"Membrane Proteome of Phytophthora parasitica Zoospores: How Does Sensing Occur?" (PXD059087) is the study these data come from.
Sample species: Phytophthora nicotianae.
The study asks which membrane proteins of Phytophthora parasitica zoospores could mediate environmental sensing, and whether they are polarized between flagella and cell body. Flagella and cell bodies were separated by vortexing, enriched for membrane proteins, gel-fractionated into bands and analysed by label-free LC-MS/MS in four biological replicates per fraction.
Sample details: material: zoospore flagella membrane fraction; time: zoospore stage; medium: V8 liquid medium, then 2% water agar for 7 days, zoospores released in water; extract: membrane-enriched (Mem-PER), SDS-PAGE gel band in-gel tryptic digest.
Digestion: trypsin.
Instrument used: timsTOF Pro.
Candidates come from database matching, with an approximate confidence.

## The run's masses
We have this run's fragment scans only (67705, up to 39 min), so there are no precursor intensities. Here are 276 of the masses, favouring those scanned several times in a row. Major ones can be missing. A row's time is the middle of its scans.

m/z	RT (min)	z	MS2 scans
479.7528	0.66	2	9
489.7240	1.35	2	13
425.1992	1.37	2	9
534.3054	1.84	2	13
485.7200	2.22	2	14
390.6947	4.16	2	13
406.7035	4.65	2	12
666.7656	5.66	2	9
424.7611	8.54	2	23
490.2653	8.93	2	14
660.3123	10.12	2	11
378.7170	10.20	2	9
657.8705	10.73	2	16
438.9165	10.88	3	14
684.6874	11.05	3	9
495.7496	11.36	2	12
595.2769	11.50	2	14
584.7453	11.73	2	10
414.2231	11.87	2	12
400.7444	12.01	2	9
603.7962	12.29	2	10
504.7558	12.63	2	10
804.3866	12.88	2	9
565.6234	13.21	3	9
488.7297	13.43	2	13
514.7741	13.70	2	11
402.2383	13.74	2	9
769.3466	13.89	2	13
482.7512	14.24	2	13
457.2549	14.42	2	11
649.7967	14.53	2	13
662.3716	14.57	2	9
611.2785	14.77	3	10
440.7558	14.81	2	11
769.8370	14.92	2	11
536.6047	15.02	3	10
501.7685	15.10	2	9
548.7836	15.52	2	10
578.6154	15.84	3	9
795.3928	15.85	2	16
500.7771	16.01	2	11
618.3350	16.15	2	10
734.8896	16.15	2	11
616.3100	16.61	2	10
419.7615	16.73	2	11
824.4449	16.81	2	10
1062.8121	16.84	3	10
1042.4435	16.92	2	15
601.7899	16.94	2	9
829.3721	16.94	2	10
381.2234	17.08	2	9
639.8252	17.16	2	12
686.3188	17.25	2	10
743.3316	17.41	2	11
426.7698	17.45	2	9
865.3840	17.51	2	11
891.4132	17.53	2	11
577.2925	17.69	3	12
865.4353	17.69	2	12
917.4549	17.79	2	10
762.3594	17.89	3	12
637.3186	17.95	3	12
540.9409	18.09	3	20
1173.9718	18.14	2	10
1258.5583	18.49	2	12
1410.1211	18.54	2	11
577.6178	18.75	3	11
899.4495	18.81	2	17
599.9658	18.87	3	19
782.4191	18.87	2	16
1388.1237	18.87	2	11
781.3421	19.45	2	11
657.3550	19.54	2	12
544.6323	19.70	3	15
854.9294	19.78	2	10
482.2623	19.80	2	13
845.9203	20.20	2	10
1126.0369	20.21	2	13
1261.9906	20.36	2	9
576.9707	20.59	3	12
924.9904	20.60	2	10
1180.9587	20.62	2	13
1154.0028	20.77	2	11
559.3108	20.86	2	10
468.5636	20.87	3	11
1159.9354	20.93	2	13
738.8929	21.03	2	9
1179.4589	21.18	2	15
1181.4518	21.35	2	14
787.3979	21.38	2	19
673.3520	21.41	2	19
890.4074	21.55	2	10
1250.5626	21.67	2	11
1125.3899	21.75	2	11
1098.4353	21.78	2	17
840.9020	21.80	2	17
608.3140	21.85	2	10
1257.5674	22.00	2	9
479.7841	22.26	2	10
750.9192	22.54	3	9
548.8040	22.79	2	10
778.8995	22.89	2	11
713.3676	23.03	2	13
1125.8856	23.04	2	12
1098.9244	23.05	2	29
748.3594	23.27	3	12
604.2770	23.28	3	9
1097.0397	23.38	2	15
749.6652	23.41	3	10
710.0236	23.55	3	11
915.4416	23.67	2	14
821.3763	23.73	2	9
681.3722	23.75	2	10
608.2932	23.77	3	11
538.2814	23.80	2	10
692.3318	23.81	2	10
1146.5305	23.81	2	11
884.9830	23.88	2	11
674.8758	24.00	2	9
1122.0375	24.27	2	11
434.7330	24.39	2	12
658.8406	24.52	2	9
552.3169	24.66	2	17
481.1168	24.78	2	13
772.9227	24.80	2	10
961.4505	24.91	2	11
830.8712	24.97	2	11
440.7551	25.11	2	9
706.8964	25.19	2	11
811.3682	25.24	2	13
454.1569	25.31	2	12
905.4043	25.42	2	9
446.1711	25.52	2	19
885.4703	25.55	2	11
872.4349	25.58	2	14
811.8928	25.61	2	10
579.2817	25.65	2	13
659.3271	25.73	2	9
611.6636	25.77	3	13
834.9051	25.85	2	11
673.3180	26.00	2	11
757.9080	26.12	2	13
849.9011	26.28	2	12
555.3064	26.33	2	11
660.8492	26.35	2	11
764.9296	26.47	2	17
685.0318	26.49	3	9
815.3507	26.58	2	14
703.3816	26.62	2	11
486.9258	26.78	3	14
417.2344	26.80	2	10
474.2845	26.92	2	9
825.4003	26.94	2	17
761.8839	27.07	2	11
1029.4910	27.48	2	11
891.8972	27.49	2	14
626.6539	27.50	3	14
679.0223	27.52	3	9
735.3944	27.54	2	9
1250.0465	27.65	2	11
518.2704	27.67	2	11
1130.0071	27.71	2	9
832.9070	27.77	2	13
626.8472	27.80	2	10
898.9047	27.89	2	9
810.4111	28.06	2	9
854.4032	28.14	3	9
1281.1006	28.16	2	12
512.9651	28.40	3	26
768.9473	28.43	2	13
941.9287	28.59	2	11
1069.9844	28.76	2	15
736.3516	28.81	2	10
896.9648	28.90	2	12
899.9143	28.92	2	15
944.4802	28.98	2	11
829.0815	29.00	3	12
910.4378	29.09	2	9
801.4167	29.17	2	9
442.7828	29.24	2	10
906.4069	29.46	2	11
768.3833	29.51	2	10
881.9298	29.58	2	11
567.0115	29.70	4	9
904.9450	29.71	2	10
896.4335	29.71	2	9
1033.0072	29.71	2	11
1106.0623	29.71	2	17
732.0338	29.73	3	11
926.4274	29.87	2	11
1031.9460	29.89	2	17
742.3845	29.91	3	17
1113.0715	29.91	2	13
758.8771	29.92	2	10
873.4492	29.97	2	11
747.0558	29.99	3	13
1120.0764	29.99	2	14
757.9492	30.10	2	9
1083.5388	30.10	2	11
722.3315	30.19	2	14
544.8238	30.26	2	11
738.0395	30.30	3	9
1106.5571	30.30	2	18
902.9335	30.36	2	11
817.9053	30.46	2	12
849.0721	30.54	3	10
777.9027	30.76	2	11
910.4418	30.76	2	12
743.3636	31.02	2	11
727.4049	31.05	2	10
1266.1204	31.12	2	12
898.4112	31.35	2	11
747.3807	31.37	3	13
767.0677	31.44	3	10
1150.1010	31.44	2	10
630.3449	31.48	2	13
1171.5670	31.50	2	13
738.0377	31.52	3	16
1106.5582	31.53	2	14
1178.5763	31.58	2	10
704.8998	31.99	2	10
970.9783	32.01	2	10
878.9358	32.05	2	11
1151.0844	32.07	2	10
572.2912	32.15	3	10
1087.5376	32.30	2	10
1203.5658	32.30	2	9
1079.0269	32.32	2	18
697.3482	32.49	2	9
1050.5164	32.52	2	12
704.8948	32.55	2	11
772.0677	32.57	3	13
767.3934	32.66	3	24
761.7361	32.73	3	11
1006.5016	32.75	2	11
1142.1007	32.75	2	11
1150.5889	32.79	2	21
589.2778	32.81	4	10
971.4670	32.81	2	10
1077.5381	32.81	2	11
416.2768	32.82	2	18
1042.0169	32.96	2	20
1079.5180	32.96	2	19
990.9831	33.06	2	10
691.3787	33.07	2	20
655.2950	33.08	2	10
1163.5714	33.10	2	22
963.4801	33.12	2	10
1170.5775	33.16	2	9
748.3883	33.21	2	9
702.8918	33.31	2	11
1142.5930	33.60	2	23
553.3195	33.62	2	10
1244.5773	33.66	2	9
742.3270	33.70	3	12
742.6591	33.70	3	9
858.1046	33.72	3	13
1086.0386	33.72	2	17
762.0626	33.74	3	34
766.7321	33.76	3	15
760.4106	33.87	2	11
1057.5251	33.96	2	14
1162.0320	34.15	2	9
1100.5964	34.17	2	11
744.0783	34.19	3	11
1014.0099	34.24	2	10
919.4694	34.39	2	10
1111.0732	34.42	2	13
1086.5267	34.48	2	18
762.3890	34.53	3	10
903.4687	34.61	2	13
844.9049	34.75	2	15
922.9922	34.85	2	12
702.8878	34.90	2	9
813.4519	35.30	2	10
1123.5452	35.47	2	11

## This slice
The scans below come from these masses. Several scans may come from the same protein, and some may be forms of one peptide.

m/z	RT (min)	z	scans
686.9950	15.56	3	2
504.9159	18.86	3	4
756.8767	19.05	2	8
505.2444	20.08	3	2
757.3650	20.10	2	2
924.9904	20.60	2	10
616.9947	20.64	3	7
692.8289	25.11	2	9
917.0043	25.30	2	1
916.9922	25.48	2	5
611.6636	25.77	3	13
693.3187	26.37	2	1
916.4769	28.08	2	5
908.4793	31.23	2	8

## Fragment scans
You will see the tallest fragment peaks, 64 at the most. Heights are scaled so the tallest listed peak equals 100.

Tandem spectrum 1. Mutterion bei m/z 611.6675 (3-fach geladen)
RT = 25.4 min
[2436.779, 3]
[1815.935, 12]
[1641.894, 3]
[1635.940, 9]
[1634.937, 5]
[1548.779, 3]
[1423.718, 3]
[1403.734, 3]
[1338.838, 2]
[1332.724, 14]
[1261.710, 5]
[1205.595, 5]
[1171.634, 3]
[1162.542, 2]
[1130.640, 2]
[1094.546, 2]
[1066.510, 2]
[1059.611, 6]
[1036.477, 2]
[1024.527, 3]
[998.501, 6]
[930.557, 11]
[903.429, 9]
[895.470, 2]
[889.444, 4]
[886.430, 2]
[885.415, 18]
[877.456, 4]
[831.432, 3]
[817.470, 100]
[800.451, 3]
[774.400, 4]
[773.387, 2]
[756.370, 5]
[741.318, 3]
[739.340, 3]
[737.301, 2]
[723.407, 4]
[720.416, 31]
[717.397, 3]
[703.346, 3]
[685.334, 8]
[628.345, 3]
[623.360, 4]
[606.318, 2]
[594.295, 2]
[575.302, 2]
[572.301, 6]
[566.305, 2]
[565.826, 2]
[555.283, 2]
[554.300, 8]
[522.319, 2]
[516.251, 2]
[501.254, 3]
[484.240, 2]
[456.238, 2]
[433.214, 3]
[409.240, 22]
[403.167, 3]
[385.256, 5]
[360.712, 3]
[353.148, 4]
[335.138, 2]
Best hit: QASTIAMAELPPTHPIR (confidence 0.99)
Fragment annotation: 385.256: y3, 522.319: y4, 623.360: y5, 720.416: y6, 360.712: y6^2, 817.470: y7, 409.240: y7^2, 930.557: y8, 1059.611: y9, 1130.640: y10, 565.826: y10^2, 1332.724: y12, 723.407: y13^2, 572.301: b6, 703.346: b7, 774.400: b8, 903.429: b9, 773.387: b15^2, 800.451: y7-NH3, 484.240: b5-NH3, 554.300: b6-H2O, 555.283: b6-NH3, 685.334: b7-H2O, 756.370: b8-H2O, 885.415: b9-H2O, 998.501: b10-H2O, 403.167: AMAE internal

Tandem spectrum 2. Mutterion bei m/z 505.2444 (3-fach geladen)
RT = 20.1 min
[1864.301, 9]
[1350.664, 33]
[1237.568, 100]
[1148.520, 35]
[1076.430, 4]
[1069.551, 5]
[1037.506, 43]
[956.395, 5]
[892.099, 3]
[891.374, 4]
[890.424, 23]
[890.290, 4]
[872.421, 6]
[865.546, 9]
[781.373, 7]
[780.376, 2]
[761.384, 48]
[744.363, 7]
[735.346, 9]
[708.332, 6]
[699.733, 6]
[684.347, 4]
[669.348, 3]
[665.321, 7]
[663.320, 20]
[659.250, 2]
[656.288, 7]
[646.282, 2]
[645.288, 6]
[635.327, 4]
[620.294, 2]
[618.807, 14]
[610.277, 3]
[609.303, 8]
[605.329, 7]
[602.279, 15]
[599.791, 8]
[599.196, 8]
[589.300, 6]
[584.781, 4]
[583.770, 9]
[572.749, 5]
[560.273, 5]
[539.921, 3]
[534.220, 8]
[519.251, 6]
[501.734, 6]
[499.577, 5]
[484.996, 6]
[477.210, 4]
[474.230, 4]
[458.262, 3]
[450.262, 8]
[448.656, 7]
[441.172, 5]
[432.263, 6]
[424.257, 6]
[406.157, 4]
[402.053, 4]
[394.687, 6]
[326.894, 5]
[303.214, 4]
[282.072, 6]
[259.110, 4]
Best hit: YLAEFQ(deam)VDDERK (confidence 0.99)
Fragment annotation: 303.214: y2, 432.263: y3, 761.384: y6, 890.424: y7, 1037.506: y8, 519.251: y8^2, 583.770: y9^2, 1237.568: y10, 1350.664: y11, 645.288: y5-NH3, 744.363: y6-NH3, 872.421: y7-H2O, 1148.520: y9-H2O, 610.277: y10-H2O^2, 735.346: b6-H2O, 499.577: precursor-NH3^3

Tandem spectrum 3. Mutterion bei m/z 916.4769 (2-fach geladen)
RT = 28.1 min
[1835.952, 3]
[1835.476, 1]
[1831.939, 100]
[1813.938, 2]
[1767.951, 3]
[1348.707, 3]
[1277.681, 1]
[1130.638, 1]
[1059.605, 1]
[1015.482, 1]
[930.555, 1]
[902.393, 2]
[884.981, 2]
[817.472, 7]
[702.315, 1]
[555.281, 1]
Relative to scan 1, the neutral mass is about 1.04 Da lighter. Shared peaks include that scan's y7, y8, y9 and y10. Shifted by that mass: that scan's b7 to 702.315, b9 to 902.393.
Best hit: (pyro)-QASTIAM(ox)AELPPTHPIR (confidence 0.90)
Fragment annotation: 817.472: y7, 930.555: y8, 1059.605: y9, 1130.638: y10, 1277.681: y11, 1348.707: y12, 555.281: b6, 702.315: b7, 902.393: b9, 1015.482: b10, 1831.939: precursor

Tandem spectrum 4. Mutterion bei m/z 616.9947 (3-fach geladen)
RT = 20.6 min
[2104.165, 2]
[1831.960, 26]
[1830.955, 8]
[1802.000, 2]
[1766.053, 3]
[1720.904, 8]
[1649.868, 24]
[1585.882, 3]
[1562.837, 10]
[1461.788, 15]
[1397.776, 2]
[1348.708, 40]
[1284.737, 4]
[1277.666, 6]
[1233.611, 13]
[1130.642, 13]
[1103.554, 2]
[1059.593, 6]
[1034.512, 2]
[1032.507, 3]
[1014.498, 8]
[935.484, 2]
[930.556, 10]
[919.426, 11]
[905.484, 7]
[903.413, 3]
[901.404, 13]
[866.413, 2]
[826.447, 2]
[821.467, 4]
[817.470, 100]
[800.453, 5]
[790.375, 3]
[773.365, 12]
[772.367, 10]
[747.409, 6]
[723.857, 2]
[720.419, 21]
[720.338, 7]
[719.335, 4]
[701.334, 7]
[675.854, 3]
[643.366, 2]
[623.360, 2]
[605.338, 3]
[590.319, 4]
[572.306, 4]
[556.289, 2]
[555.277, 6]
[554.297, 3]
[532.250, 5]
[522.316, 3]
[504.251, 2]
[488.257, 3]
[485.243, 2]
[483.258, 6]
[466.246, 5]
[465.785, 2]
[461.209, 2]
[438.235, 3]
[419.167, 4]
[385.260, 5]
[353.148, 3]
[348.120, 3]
Relative to scan 1, the neutral mass is about 15.98 Da heavier. Shared peaks include that scan's y3, y4, y5, y6, y7, y8, y9 and y10. Moved by the same mass: scan 1's b7 to 719.335, b8 to 790.375, b9 to 919.426, y12 to 1348.708.
Best hit: QASTIAM(ox)AELPPTHPIR (confidence 0.99)
Fragment annotation: 385.260: y3, 522.316: y4, 623.360: y5, 720.419: y6, 817.470: y7, 930.556: y8, 465.785: y8^2, 1059.593: y9, 1130.642: y10, 1277.666: y11, 1348.708: y12, 1461.788: y13, 1562.837: y14, 1649.868: y15, 1720.904: y16, 572.306: b6, 719.335: b7, 790.375: b8, 919.426: b9, 1032.507: b10, 800.453: y7-NH3, 1585.882: y15-CH4SO, 483.258: b5-H2O, 554.297: b6-H2O, 555.277: b6-NH3, 701.334: b7-H2O, 772.367: b8-H2O, 773.365: b8-NH3, 901.404: b9-H2O, 1014.498: b10-H2O, 723.857: b14-H2O^2, 461.209: M(ox)AEL internal

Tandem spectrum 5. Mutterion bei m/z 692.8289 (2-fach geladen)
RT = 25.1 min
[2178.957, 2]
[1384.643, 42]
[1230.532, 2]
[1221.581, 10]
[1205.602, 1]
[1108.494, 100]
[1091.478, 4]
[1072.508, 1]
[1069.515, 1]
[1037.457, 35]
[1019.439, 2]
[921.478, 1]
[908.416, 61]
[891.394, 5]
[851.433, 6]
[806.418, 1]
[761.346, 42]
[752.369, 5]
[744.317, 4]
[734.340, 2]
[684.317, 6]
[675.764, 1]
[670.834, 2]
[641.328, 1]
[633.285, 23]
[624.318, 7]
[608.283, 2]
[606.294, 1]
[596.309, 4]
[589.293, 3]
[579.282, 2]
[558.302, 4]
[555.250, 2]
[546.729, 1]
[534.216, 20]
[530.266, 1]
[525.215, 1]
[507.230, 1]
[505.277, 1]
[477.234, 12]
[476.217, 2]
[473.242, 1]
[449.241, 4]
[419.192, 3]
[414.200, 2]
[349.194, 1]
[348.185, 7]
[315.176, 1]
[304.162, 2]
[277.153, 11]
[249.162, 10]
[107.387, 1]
Relative to scan 2, the neutral mass is about 129.07 Da lighter. Moved by the same mass: scan 2's y7 to 761.346 (y6 here), y10 to 1108.494 (y9 here), y11 to 1221.581 (y10 here).
Best hit: YLAEFQVDDER (confidence 0.99)
Fragment annotation: 304.162: y2, 419.192: y3, 534.216: y4, 633.285: y5, 761.346: y6, 908.416: y7, 1037.457: y8, 1108.494: y9, 1221.581: y10, 277.153: b2, 477.234: b4, 752.369: b6, 851.433: b7, 744.317: y6-NH3, 891.394: y7-NH3, 1019.439: y8-H2O, 1091.478: y9-NH3, 606.294: b5-H2O, 249.162: a2, 449.241: a4, 684.317: precursor-NH3^2, 1384.643: precursor, 476.217: AEFQ internal

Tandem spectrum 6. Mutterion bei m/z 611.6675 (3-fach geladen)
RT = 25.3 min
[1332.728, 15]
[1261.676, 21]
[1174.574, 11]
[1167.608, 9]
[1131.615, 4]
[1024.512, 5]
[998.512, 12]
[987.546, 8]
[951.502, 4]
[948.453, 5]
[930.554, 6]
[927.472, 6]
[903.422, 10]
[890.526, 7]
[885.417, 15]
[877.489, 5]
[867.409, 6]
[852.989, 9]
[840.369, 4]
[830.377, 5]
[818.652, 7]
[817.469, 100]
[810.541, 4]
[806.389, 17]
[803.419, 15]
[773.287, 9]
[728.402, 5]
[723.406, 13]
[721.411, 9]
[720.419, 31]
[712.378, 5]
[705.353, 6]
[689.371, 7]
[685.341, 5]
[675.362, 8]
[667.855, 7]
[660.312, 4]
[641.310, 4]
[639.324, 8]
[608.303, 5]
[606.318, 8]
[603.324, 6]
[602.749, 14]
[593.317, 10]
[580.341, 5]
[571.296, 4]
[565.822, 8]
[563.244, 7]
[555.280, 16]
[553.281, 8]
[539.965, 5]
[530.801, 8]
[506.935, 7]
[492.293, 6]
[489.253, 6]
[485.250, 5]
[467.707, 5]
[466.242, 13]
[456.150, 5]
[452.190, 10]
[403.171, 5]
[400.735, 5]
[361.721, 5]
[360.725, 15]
Same precursor as scan 1 and at about the same time. The peaks in common include that scan's b9, y6, y7, y8, y10^2, y12 and y13^2.
Best hit: QASTIAMAELPPTHPIR (confidence 0.90)
Fragment annotation: 720.419: y6, 817.469: y7, 930.554: y8, 565.822: y10^2, 1261.676: y11, 1332.728: y12, 723.406: y13^2, 903.422: b9, 555.280: b6-NH3, 685.341: b7-H2O, 885.417: b9-H2O, 998.512: b10-H2O

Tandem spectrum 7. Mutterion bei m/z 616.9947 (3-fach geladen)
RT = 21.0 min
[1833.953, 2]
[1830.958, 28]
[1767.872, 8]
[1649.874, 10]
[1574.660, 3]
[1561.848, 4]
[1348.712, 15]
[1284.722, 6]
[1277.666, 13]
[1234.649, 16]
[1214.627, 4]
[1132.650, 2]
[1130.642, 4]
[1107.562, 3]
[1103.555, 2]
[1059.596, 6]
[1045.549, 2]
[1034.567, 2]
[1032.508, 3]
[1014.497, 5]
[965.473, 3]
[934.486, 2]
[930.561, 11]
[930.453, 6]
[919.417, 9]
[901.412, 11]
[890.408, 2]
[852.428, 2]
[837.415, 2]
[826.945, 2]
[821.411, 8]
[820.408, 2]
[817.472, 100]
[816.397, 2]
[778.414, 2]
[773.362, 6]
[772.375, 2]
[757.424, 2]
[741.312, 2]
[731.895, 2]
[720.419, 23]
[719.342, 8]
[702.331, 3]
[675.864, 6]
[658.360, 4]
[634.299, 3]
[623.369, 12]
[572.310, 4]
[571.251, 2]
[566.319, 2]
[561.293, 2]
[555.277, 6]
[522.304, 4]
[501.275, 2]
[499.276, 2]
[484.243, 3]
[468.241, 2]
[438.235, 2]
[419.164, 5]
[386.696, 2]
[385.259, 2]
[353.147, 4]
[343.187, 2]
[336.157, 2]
The same precursor as scan 4 and at about the same time. The peaks in common include scan 4's y6, y7, y8, y9, y10, y11, y12 and y15.
Best hit: QASTIAM(ox)AELPPTHPIR (confidence 0.99)
Fragment annotation: 385.259: y3, 623.369: y5, 720.419: y6, 817.472: y7, 930.561: y8, 1059.596: y9, 1130.642: y10, 1277.666: y11, 1348.712: y12, 1649.874: y15, 501.275: b5, 572.310: b6, 719.342: b7, 919.417: b9, 1032.508: b10, 852.428: y16-NH3^2, 484.243: b5-NH3, 555.277: b6-NH3, 772.375: b8-H2O, 773.362: b8-NH3, 901.412: b9-H2O, 1014.497: b10-H2O, 419.164: AM(ox)AE internal

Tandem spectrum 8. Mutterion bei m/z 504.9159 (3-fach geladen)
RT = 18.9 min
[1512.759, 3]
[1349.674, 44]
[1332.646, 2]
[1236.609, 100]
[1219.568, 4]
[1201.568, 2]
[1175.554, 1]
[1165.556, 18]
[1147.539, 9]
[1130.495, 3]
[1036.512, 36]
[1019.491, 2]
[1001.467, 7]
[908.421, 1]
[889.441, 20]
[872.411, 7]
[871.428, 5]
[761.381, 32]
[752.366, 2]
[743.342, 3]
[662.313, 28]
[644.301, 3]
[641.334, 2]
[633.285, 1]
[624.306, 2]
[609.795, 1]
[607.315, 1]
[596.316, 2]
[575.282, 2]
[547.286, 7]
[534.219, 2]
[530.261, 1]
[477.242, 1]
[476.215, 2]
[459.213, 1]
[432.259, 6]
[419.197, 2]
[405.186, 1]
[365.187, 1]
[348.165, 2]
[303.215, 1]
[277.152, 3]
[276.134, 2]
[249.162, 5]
Relative to scan 2, this peptide measures about 0.99 Da lighter. Shared peaks include that scan's y2, y3 and y6. Shifted by that mass: that scan's y7 to 889.441, y8 to 1036.512, y11 to 1349.674.
Best hit: YLAEFQVDDERK (confidence 0.99)
Fragment annotation: 303.215: y2, 432.259: y3, 547.286: y4, 662.313: y5, 761.381: y6, 889.441: y7, 1036.512: y8, 1165.556: y9, 1349.674: y11, 477.242: b4, 624.306: b5, 752.366: b6, 530.261: y4-NH3, 644.301: y5-H2O, 871.428: y7-H2O, 872.411: y7-NH3, 1019.491: y8-NH3, 1147.539: y9-H2O, 1219.568: y10-NH3, 609.795: y10-H2O^2, 1332.646: y11-NH3, 249.162: a2, 276.134: FQ internal, 476.215: AEFQ internal

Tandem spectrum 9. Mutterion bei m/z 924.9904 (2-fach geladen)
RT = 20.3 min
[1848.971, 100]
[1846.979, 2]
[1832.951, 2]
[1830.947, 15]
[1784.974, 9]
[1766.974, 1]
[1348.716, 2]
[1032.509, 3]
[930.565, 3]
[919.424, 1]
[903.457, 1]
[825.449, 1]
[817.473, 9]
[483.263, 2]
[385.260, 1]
The same neutral mass as scan 4, in a different charge state and at about the same time. Recurring here: scan 4's b9, b10, y3, y7, y8 and y12.
Best hit: QASTIAM(ox)AELPPTHPIR (confidence 0.90)
Fragment annotation: 385.260: y3, 817.473: y7, 930.565: y8, 1348.716: y12, 825.449: y15^2, 919.424: b9, 1032.509: b10, 483.263: b5-H2O, 1848.971: precursor

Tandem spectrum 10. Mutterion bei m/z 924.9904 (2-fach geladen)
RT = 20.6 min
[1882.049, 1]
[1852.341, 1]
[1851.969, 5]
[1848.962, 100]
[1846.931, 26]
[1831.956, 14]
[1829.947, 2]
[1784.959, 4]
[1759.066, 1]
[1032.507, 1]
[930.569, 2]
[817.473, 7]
Same precursor as scan 9 and at about the same time. The peaks in common include that scan's b10, y7 and y8.
Best hit: QASTIAM(ox)AELPPTHPIR (confidence 0.60)
Fragment annotation: 817.473: y7, 930.569: y8, 1032.507: b10, 1848.962: precursor

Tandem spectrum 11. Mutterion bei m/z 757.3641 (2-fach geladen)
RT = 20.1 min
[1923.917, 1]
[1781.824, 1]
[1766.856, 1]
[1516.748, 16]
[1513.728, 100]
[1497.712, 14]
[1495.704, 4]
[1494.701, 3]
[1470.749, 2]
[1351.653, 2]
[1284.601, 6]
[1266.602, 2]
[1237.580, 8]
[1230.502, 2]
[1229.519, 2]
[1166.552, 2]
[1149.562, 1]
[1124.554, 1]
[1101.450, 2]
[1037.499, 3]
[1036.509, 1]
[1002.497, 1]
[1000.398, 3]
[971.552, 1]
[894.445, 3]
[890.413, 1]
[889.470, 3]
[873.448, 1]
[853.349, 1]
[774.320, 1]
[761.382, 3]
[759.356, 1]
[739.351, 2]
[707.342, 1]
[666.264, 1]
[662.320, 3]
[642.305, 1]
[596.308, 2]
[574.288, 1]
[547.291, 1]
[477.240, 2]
The same neutral mass as scan 2, at another charge and at about the same time. Shared peaks include that scan's y6, y7, y8 and y10.
Best hit: YLAEFQ(deam)VDDERK (confidence 0.90)
Fragment annotation: 547.291: y4, 662.320: y5, 761.382: y6, 890.413: y7, 1037.499: y8, 1166.552: y9, 1237.580: y10, 477.240: b4, 1513.728: precursor

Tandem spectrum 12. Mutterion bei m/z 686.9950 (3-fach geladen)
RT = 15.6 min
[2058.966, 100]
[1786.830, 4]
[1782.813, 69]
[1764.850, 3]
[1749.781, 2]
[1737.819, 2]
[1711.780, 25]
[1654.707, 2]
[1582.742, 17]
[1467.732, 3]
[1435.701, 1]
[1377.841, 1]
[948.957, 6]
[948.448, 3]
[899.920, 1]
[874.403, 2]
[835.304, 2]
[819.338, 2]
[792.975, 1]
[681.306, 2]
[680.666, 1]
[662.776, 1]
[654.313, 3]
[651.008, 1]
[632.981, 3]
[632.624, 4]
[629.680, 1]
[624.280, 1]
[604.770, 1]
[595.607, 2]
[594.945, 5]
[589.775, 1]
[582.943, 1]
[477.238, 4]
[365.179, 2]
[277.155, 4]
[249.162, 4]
Relative to scan 8, this peptide measures about 546.24 Da heavier. The peaks in common include that scan's b4. Shifted by that mass: scan 8's y8 to 1582.742 (y13 here), y9 to 1711.780 (y14 here).
Best hit: YLAEFQVDDERKESSDK (confidence 0.90)
Fragment annotation: 604.770: y10^2, 654.313: y11^2, 1582.742: y13, 1711.780: y14, 1782.813: y15, 594.945: y15^3, 948.448: y16^2, 277.155: b2, 477.238: b4, 249.162: a2, 681.306: precursor-NH3^3, 2058.966: precursor, 948.957: y16^2 iso1

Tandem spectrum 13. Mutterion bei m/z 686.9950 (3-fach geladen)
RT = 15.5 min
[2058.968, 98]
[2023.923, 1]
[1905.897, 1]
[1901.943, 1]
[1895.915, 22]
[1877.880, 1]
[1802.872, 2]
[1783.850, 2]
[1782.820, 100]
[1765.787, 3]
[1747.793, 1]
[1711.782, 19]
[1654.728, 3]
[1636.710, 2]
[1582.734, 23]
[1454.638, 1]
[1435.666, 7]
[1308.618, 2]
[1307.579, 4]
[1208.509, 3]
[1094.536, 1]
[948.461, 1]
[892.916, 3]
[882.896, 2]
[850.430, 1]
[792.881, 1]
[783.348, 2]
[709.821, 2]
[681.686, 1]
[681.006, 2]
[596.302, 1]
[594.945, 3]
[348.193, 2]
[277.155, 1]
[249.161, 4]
Same precursor as scan 12 and at about the same time. Shared peaks include that scan's b2, y13, y14, y15, y15^3 and y16^2.
Best hit: YLAEFQVDDERKESSDK (confidence 0.90)
Fragment annotation: 1435.666: y12, 1582.734: y13, 1711.782: y14, 1782.820: y15, 594.945: y15^3, 1895.915: y16, 948.461: y16^2, 277.155: b2, 348.193: b3, 709.821: y12-NH3^2, 783.348: y13-NH3^2, 1765.787: y15-NH3, 882.896: y15-H2O^2, 1877.880: y16-H2O, 249.161: a2, 2058.968: precursor

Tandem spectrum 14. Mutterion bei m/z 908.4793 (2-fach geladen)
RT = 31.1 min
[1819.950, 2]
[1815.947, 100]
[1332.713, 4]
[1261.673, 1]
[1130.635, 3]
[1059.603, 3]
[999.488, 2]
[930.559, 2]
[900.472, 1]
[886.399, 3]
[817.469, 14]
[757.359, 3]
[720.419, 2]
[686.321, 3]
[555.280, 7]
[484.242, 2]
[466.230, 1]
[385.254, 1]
Relative to scan 3, this peptide measures about 16.00 Da lighter. The peaks in common include that scan's b6, y7, y8, y9 and y10. Moved by the same mass: that scan's b7 to 686.321, b9 to 886.399, b10 to 999.488, y11 to 1261.673, y12 to 1332.713.
Best hit: (pyro)-QASTIAMAELPPTHPIR (confidence 0.99)
Fragment annotation: 385.254: y3, 720.419: y6, 817.469: y7, 930.559: y8, 1059.603: y9, 1130.635: y10, 1261.673: y11, 1332.713: y12, 484.242: b5, 555.280: b6, 686.321: b7, 757.359: b8, 886.399: b9, 999.488: b10, 466.230: b5-H2O, 1815.947: precursor

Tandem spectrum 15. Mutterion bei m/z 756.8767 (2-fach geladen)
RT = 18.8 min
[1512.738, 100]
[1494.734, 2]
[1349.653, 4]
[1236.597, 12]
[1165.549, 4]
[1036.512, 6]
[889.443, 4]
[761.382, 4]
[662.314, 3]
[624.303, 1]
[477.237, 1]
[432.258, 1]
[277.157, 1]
The same neutral mass as scan 8, in a different charge state and at about the same time. Recurring here: that scan's b4, b5, y3, y5, y6, y7, y8 and y9.
Best hit: YLAEFQVDDERK (confidence 0.99)
Fragment annotation: 432.258: y3, 662.314: y5, 761.382: y6, 889.443: y7, 1036.512: y8, 1165.549: y9, 1236.597: y10, 277.157: b2, 477.237: b4, 624.303: b5, 1512.738: precursor

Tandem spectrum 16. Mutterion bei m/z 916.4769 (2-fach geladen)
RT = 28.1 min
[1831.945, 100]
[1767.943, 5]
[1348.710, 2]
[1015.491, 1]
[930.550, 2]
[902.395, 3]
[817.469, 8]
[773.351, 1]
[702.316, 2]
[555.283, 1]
The same precursor as scan 3 and at about the same time. The peaks in common include that scan's b6, b7, b9, b10, y7, y8 and y12.
Best hit: (pyro)-QASTIAM(ox)AELPPTHPIR (confidence 0.90)
Fragment annotation: 817.469: y7, 930.550: y8, 1348.710: y12, 555.283: b6, 702.316: b7, 773.351: b8, 902.395: b9, 1015.491: b10, 1831.945: precursor

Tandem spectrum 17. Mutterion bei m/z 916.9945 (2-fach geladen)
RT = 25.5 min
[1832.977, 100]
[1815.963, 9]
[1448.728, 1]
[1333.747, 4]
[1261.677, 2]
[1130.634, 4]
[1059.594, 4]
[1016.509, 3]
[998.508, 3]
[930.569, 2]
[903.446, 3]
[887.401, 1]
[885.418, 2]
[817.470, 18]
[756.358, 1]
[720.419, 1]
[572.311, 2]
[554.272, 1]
The same neutral mass as scan 1, at another charge and at about the same time. The peaks in common include that scan's b6, y6, y7, y9 and y10.
Best hit: QASTIAMAELPPTHPIR (confidence 0.90)
Fragment annotation: 720.419: y6, 817.470: y7, 1059.594: y9, 1130.634: y10, 1261.677: y11, 572.311: b6, 1016.509: b10, 1448.728: b14, 885.418: b9-H2O, 998.508: b10-H2O, 1832.977: precursor

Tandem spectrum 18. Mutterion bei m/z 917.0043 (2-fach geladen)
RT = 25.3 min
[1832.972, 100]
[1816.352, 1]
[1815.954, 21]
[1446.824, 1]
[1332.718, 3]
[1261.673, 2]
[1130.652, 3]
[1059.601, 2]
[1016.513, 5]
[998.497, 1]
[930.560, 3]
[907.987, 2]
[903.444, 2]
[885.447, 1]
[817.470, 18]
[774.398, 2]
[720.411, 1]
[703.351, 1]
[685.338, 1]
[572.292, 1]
The same neutral mass as scan 1, in a different charge state and at about the same time. Recurring here: scan 1's b8, b9, y6, y7, y8, y9, y10 and y12.
Best hit: QASTIAMAELPPTHPIR (confidence 0.90)
Fragment annotation: 720.411: y6, 817.470: y7, 930.560: y8, 1059.601: y9, 1130.652: y10, 1261.673: y11, 1332.718: y12, 703.351: b7, 774.398: b8, 903.444: b9, 1016.513: b10, 685.338: b7-H2O, 998.497: b10-H2O, 907.987: precursor-H2O^2, 1832.972: precursor

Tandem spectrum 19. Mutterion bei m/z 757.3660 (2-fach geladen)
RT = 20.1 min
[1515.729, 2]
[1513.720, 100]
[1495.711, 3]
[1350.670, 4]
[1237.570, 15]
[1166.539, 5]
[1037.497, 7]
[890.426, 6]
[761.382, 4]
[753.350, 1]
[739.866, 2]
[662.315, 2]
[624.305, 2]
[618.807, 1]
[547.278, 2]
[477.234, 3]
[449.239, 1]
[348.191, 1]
Same precursor as scan 11 and at about the same time. The peaks in common include that scan's b4, y4, y5, y6, y7, y8, y9 and y10.
Best hit: YLAEFQ(deam)VDDERK (confidence 0.99)
Fragment annotation: 547.278: y4, 662.315: y5, 761.382: y6, 890.426: y7, 1037.497: y8, 1166.539: y9, 1237.570: y10, 1350.670: y11, 348.191: b3, 477.234: b4, 624.305: b5, 753.350: b6, 449.239: a4, 1513.720: precursor

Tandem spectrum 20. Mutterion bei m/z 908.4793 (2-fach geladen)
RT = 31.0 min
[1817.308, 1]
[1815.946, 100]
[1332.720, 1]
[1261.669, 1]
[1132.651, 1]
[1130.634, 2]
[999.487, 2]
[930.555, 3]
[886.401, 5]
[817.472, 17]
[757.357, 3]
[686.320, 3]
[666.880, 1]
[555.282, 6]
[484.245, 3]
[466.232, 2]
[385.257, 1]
The same precursor as scan 14 and at about the same time. The peaks in common include scan 14's b9, b10, y3, y7, y8, y10, y11 and y12.
Best hit: (pyro)-QASTIAMAELPPTHPIR (confidence 0.90)
Fragment annotation: 385.257: y3, 817.472: y7, 930.555: y8, 1130.634: y10, 1261.669: y11, 1332.720: y12, 484.245: b5, 555.282: b6, 686.320: b7, 757.357: b8, 886.401: b9, 999.487: b10, 466.232: b5-H2O, 1815.946: precursor

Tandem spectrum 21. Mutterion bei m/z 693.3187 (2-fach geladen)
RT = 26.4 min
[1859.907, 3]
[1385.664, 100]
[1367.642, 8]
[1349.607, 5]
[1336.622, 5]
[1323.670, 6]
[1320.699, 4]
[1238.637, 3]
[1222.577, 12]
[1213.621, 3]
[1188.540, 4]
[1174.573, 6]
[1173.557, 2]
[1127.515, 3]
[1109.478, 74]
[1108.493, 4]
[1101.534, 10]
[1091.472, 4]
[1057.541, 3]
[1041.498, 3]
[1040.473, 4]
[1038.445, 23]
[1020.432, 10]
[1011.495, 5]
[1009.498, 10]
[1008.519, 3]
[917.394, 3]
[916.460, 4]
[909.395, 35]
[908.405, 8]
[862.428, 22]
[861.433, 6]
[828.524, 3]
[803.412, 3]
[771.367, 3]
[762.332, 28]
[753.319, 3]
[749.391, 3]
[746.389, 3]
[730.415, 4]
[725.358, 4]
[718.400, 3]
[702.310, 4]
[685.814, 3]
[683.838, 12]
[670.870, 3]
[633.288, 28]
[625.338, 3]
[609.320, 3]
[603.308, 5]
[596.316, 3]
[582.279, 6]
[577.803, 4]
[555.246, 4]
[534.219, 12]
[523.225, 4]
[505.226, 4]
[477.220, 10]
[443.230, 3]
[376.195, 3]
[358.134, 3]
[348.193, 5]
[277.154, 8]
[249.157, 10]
Compared with scan 5, the neutral mass is about 0.98 Da heavier. Shared peaks include that scan's b2, y4 and y5. Shifted by that mass: that scan's y6 to 762.332, y7 to 909.395, y8 to 1038.445, y9 to 1109.478, y10 to 1222.577.
Best hit: YLAEFQ(deam)VDDER (confidence 0.99)
Fragment annotation: 534.219: y4, 633.288: y5, 762.332: y6, 909.395: y7, 1038.445: y8, 1109.478: y9, 555.246: y9^2, 1222.577: y10, 277.154: b2, 348.193: b3, 1020.432: y8-H2O, 1091.472: y9-H2O, 249.157: a2

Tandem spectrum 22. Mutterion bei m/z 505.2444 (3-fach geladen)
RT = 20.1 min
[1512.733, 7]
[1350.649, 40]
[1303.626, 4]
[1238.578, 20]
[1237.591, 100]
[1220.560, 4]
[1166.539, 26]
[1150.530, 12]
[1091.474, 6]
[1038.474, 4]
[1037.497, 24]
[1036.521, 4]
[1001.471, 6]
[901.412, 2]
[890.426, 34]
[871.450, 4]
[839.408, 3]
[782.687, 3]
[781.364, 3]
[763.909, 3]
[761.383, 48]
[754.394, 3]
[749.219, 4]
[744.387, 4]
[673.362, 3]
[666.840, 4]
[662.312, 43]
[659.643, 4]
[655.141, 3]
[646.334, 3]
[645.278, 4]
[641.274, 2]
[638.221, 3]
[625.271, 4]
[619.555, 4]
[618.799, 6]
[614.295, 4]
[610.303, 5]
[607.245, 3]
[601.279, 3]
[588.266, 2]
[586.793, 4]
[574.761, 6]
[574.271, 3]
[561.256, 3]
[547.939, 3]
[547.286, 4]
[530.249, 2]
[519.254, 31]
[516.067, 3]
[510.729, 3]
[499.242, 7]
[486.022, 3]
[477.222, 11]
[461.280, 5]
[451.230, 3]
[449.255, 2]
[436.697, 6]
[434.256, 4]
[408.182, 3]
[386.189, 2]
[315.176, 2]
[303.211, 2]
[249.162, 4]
The same precursor as scan 2 and at about the same time. Shared peaks include scan 2's y2, y6, y7, y8, y8^2, y10 and y11.
Best hit: YLAEFQ(deam)VDDERK (confidence 0.99)
Fragment annotation: 303.211: y2, 547.286: y4, 662.312: y5, 761.383: y6, 890.426: y7, 1037.497: y8, 519.254: y8^2, 1166.539: y9, 1237.591: y10, 1350.649: y11, 645.278: y5-NH3, 574.761: y9-H2O^2, 1220.560: y10-NH3, 249.162: a2, 499.242: precursor-H2O^3

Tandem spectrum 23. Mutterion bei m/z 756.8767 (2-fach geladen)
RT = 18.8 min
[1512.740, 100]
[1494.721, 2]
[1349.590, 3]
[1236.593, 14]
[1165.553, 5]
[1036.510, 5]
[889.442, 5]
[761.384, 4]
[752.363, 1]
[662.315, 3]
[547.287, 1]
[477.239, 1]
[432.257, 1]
The same precursor as scan 15 and at about the same time. Recurring here: scan 15's b4, y3, y5, y6, y7, y8, y9 and y10.
Best hit: YLAEFQVDDERK (confidence 0.99)
Fragment annotation: 432.257: y3, 547.287: y4, 662.315: y5, 761.384: y6, 889.442: y7, 1036.510: y8, 1165.553: y9, 1236.593: y10, 477.239: b4, 752.363: b6, 1512.740: precursor

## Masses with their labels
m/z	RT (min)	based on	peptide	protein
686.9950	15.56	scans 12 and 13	YLAEFQVDDERKESSDK	14-3-3 protein (W2MRI8)
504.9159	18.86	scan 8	YLAEFQVDDERK	14-3-3 protein (W2MRI8)
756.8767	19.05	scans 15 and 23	YLAEFQVDDERK	14-3-3 protein (W2MRI8)
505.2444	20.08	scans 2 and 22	YLAEFQ(deam)VDDERK	14-3-3 protein (W2MRI8)
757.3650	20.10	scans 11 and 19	YLAEFQ(deam)VDDERK	14-3-3 protein (W2MRI8)
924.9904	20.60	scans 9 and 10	QASTIAM(ox)AELPPTHPIR	14-3-3 protein (W2MRI8)
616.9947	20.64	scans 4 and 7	QASTIAM(ox)AELPPTHPIR	14-3-3 protein (W2MRI8)
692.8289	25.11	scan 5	YLAEFQVDDER	14-3-3 protein (W2MRI8)
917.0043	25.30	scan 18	QASTIAMAELPPTHPIR	14-3-3 protein (W2MRI8)
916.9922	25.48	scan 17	QASTIAMAELPPTHPIR	14-3-3 protein (W2MRI8)
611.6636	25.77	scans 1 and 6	QASTIAMAELPPTHPIR	14-3-3 protein (W2MRI8)
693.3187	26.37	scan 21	YLAEFQ(deam)VDDER	14-3-3 protein (W2MRI8)
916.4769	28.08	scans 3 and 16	(pyro)-QASTIAM(ox)AELPPTHPIR	14-3-3 protein (W2MRI8)
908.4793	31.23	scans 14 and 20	(pyro)-QASTIAMAELPPTHPIR	14-3-3 protein (W2MRI8)

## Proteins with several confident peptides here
- Scans 1, 2, 3, 4, 5, 6, 7, 8, 9, 11, 12, 13, 14, 15, 16, 17, 18, 19, 20, 21, 22 and 23: 4 peptides of 14-3-3 protein (AM587_10008175, W2MRI8). These scans cover residues 127-143 and 150-166 of its 249 residues. Scan 10 may belong here too.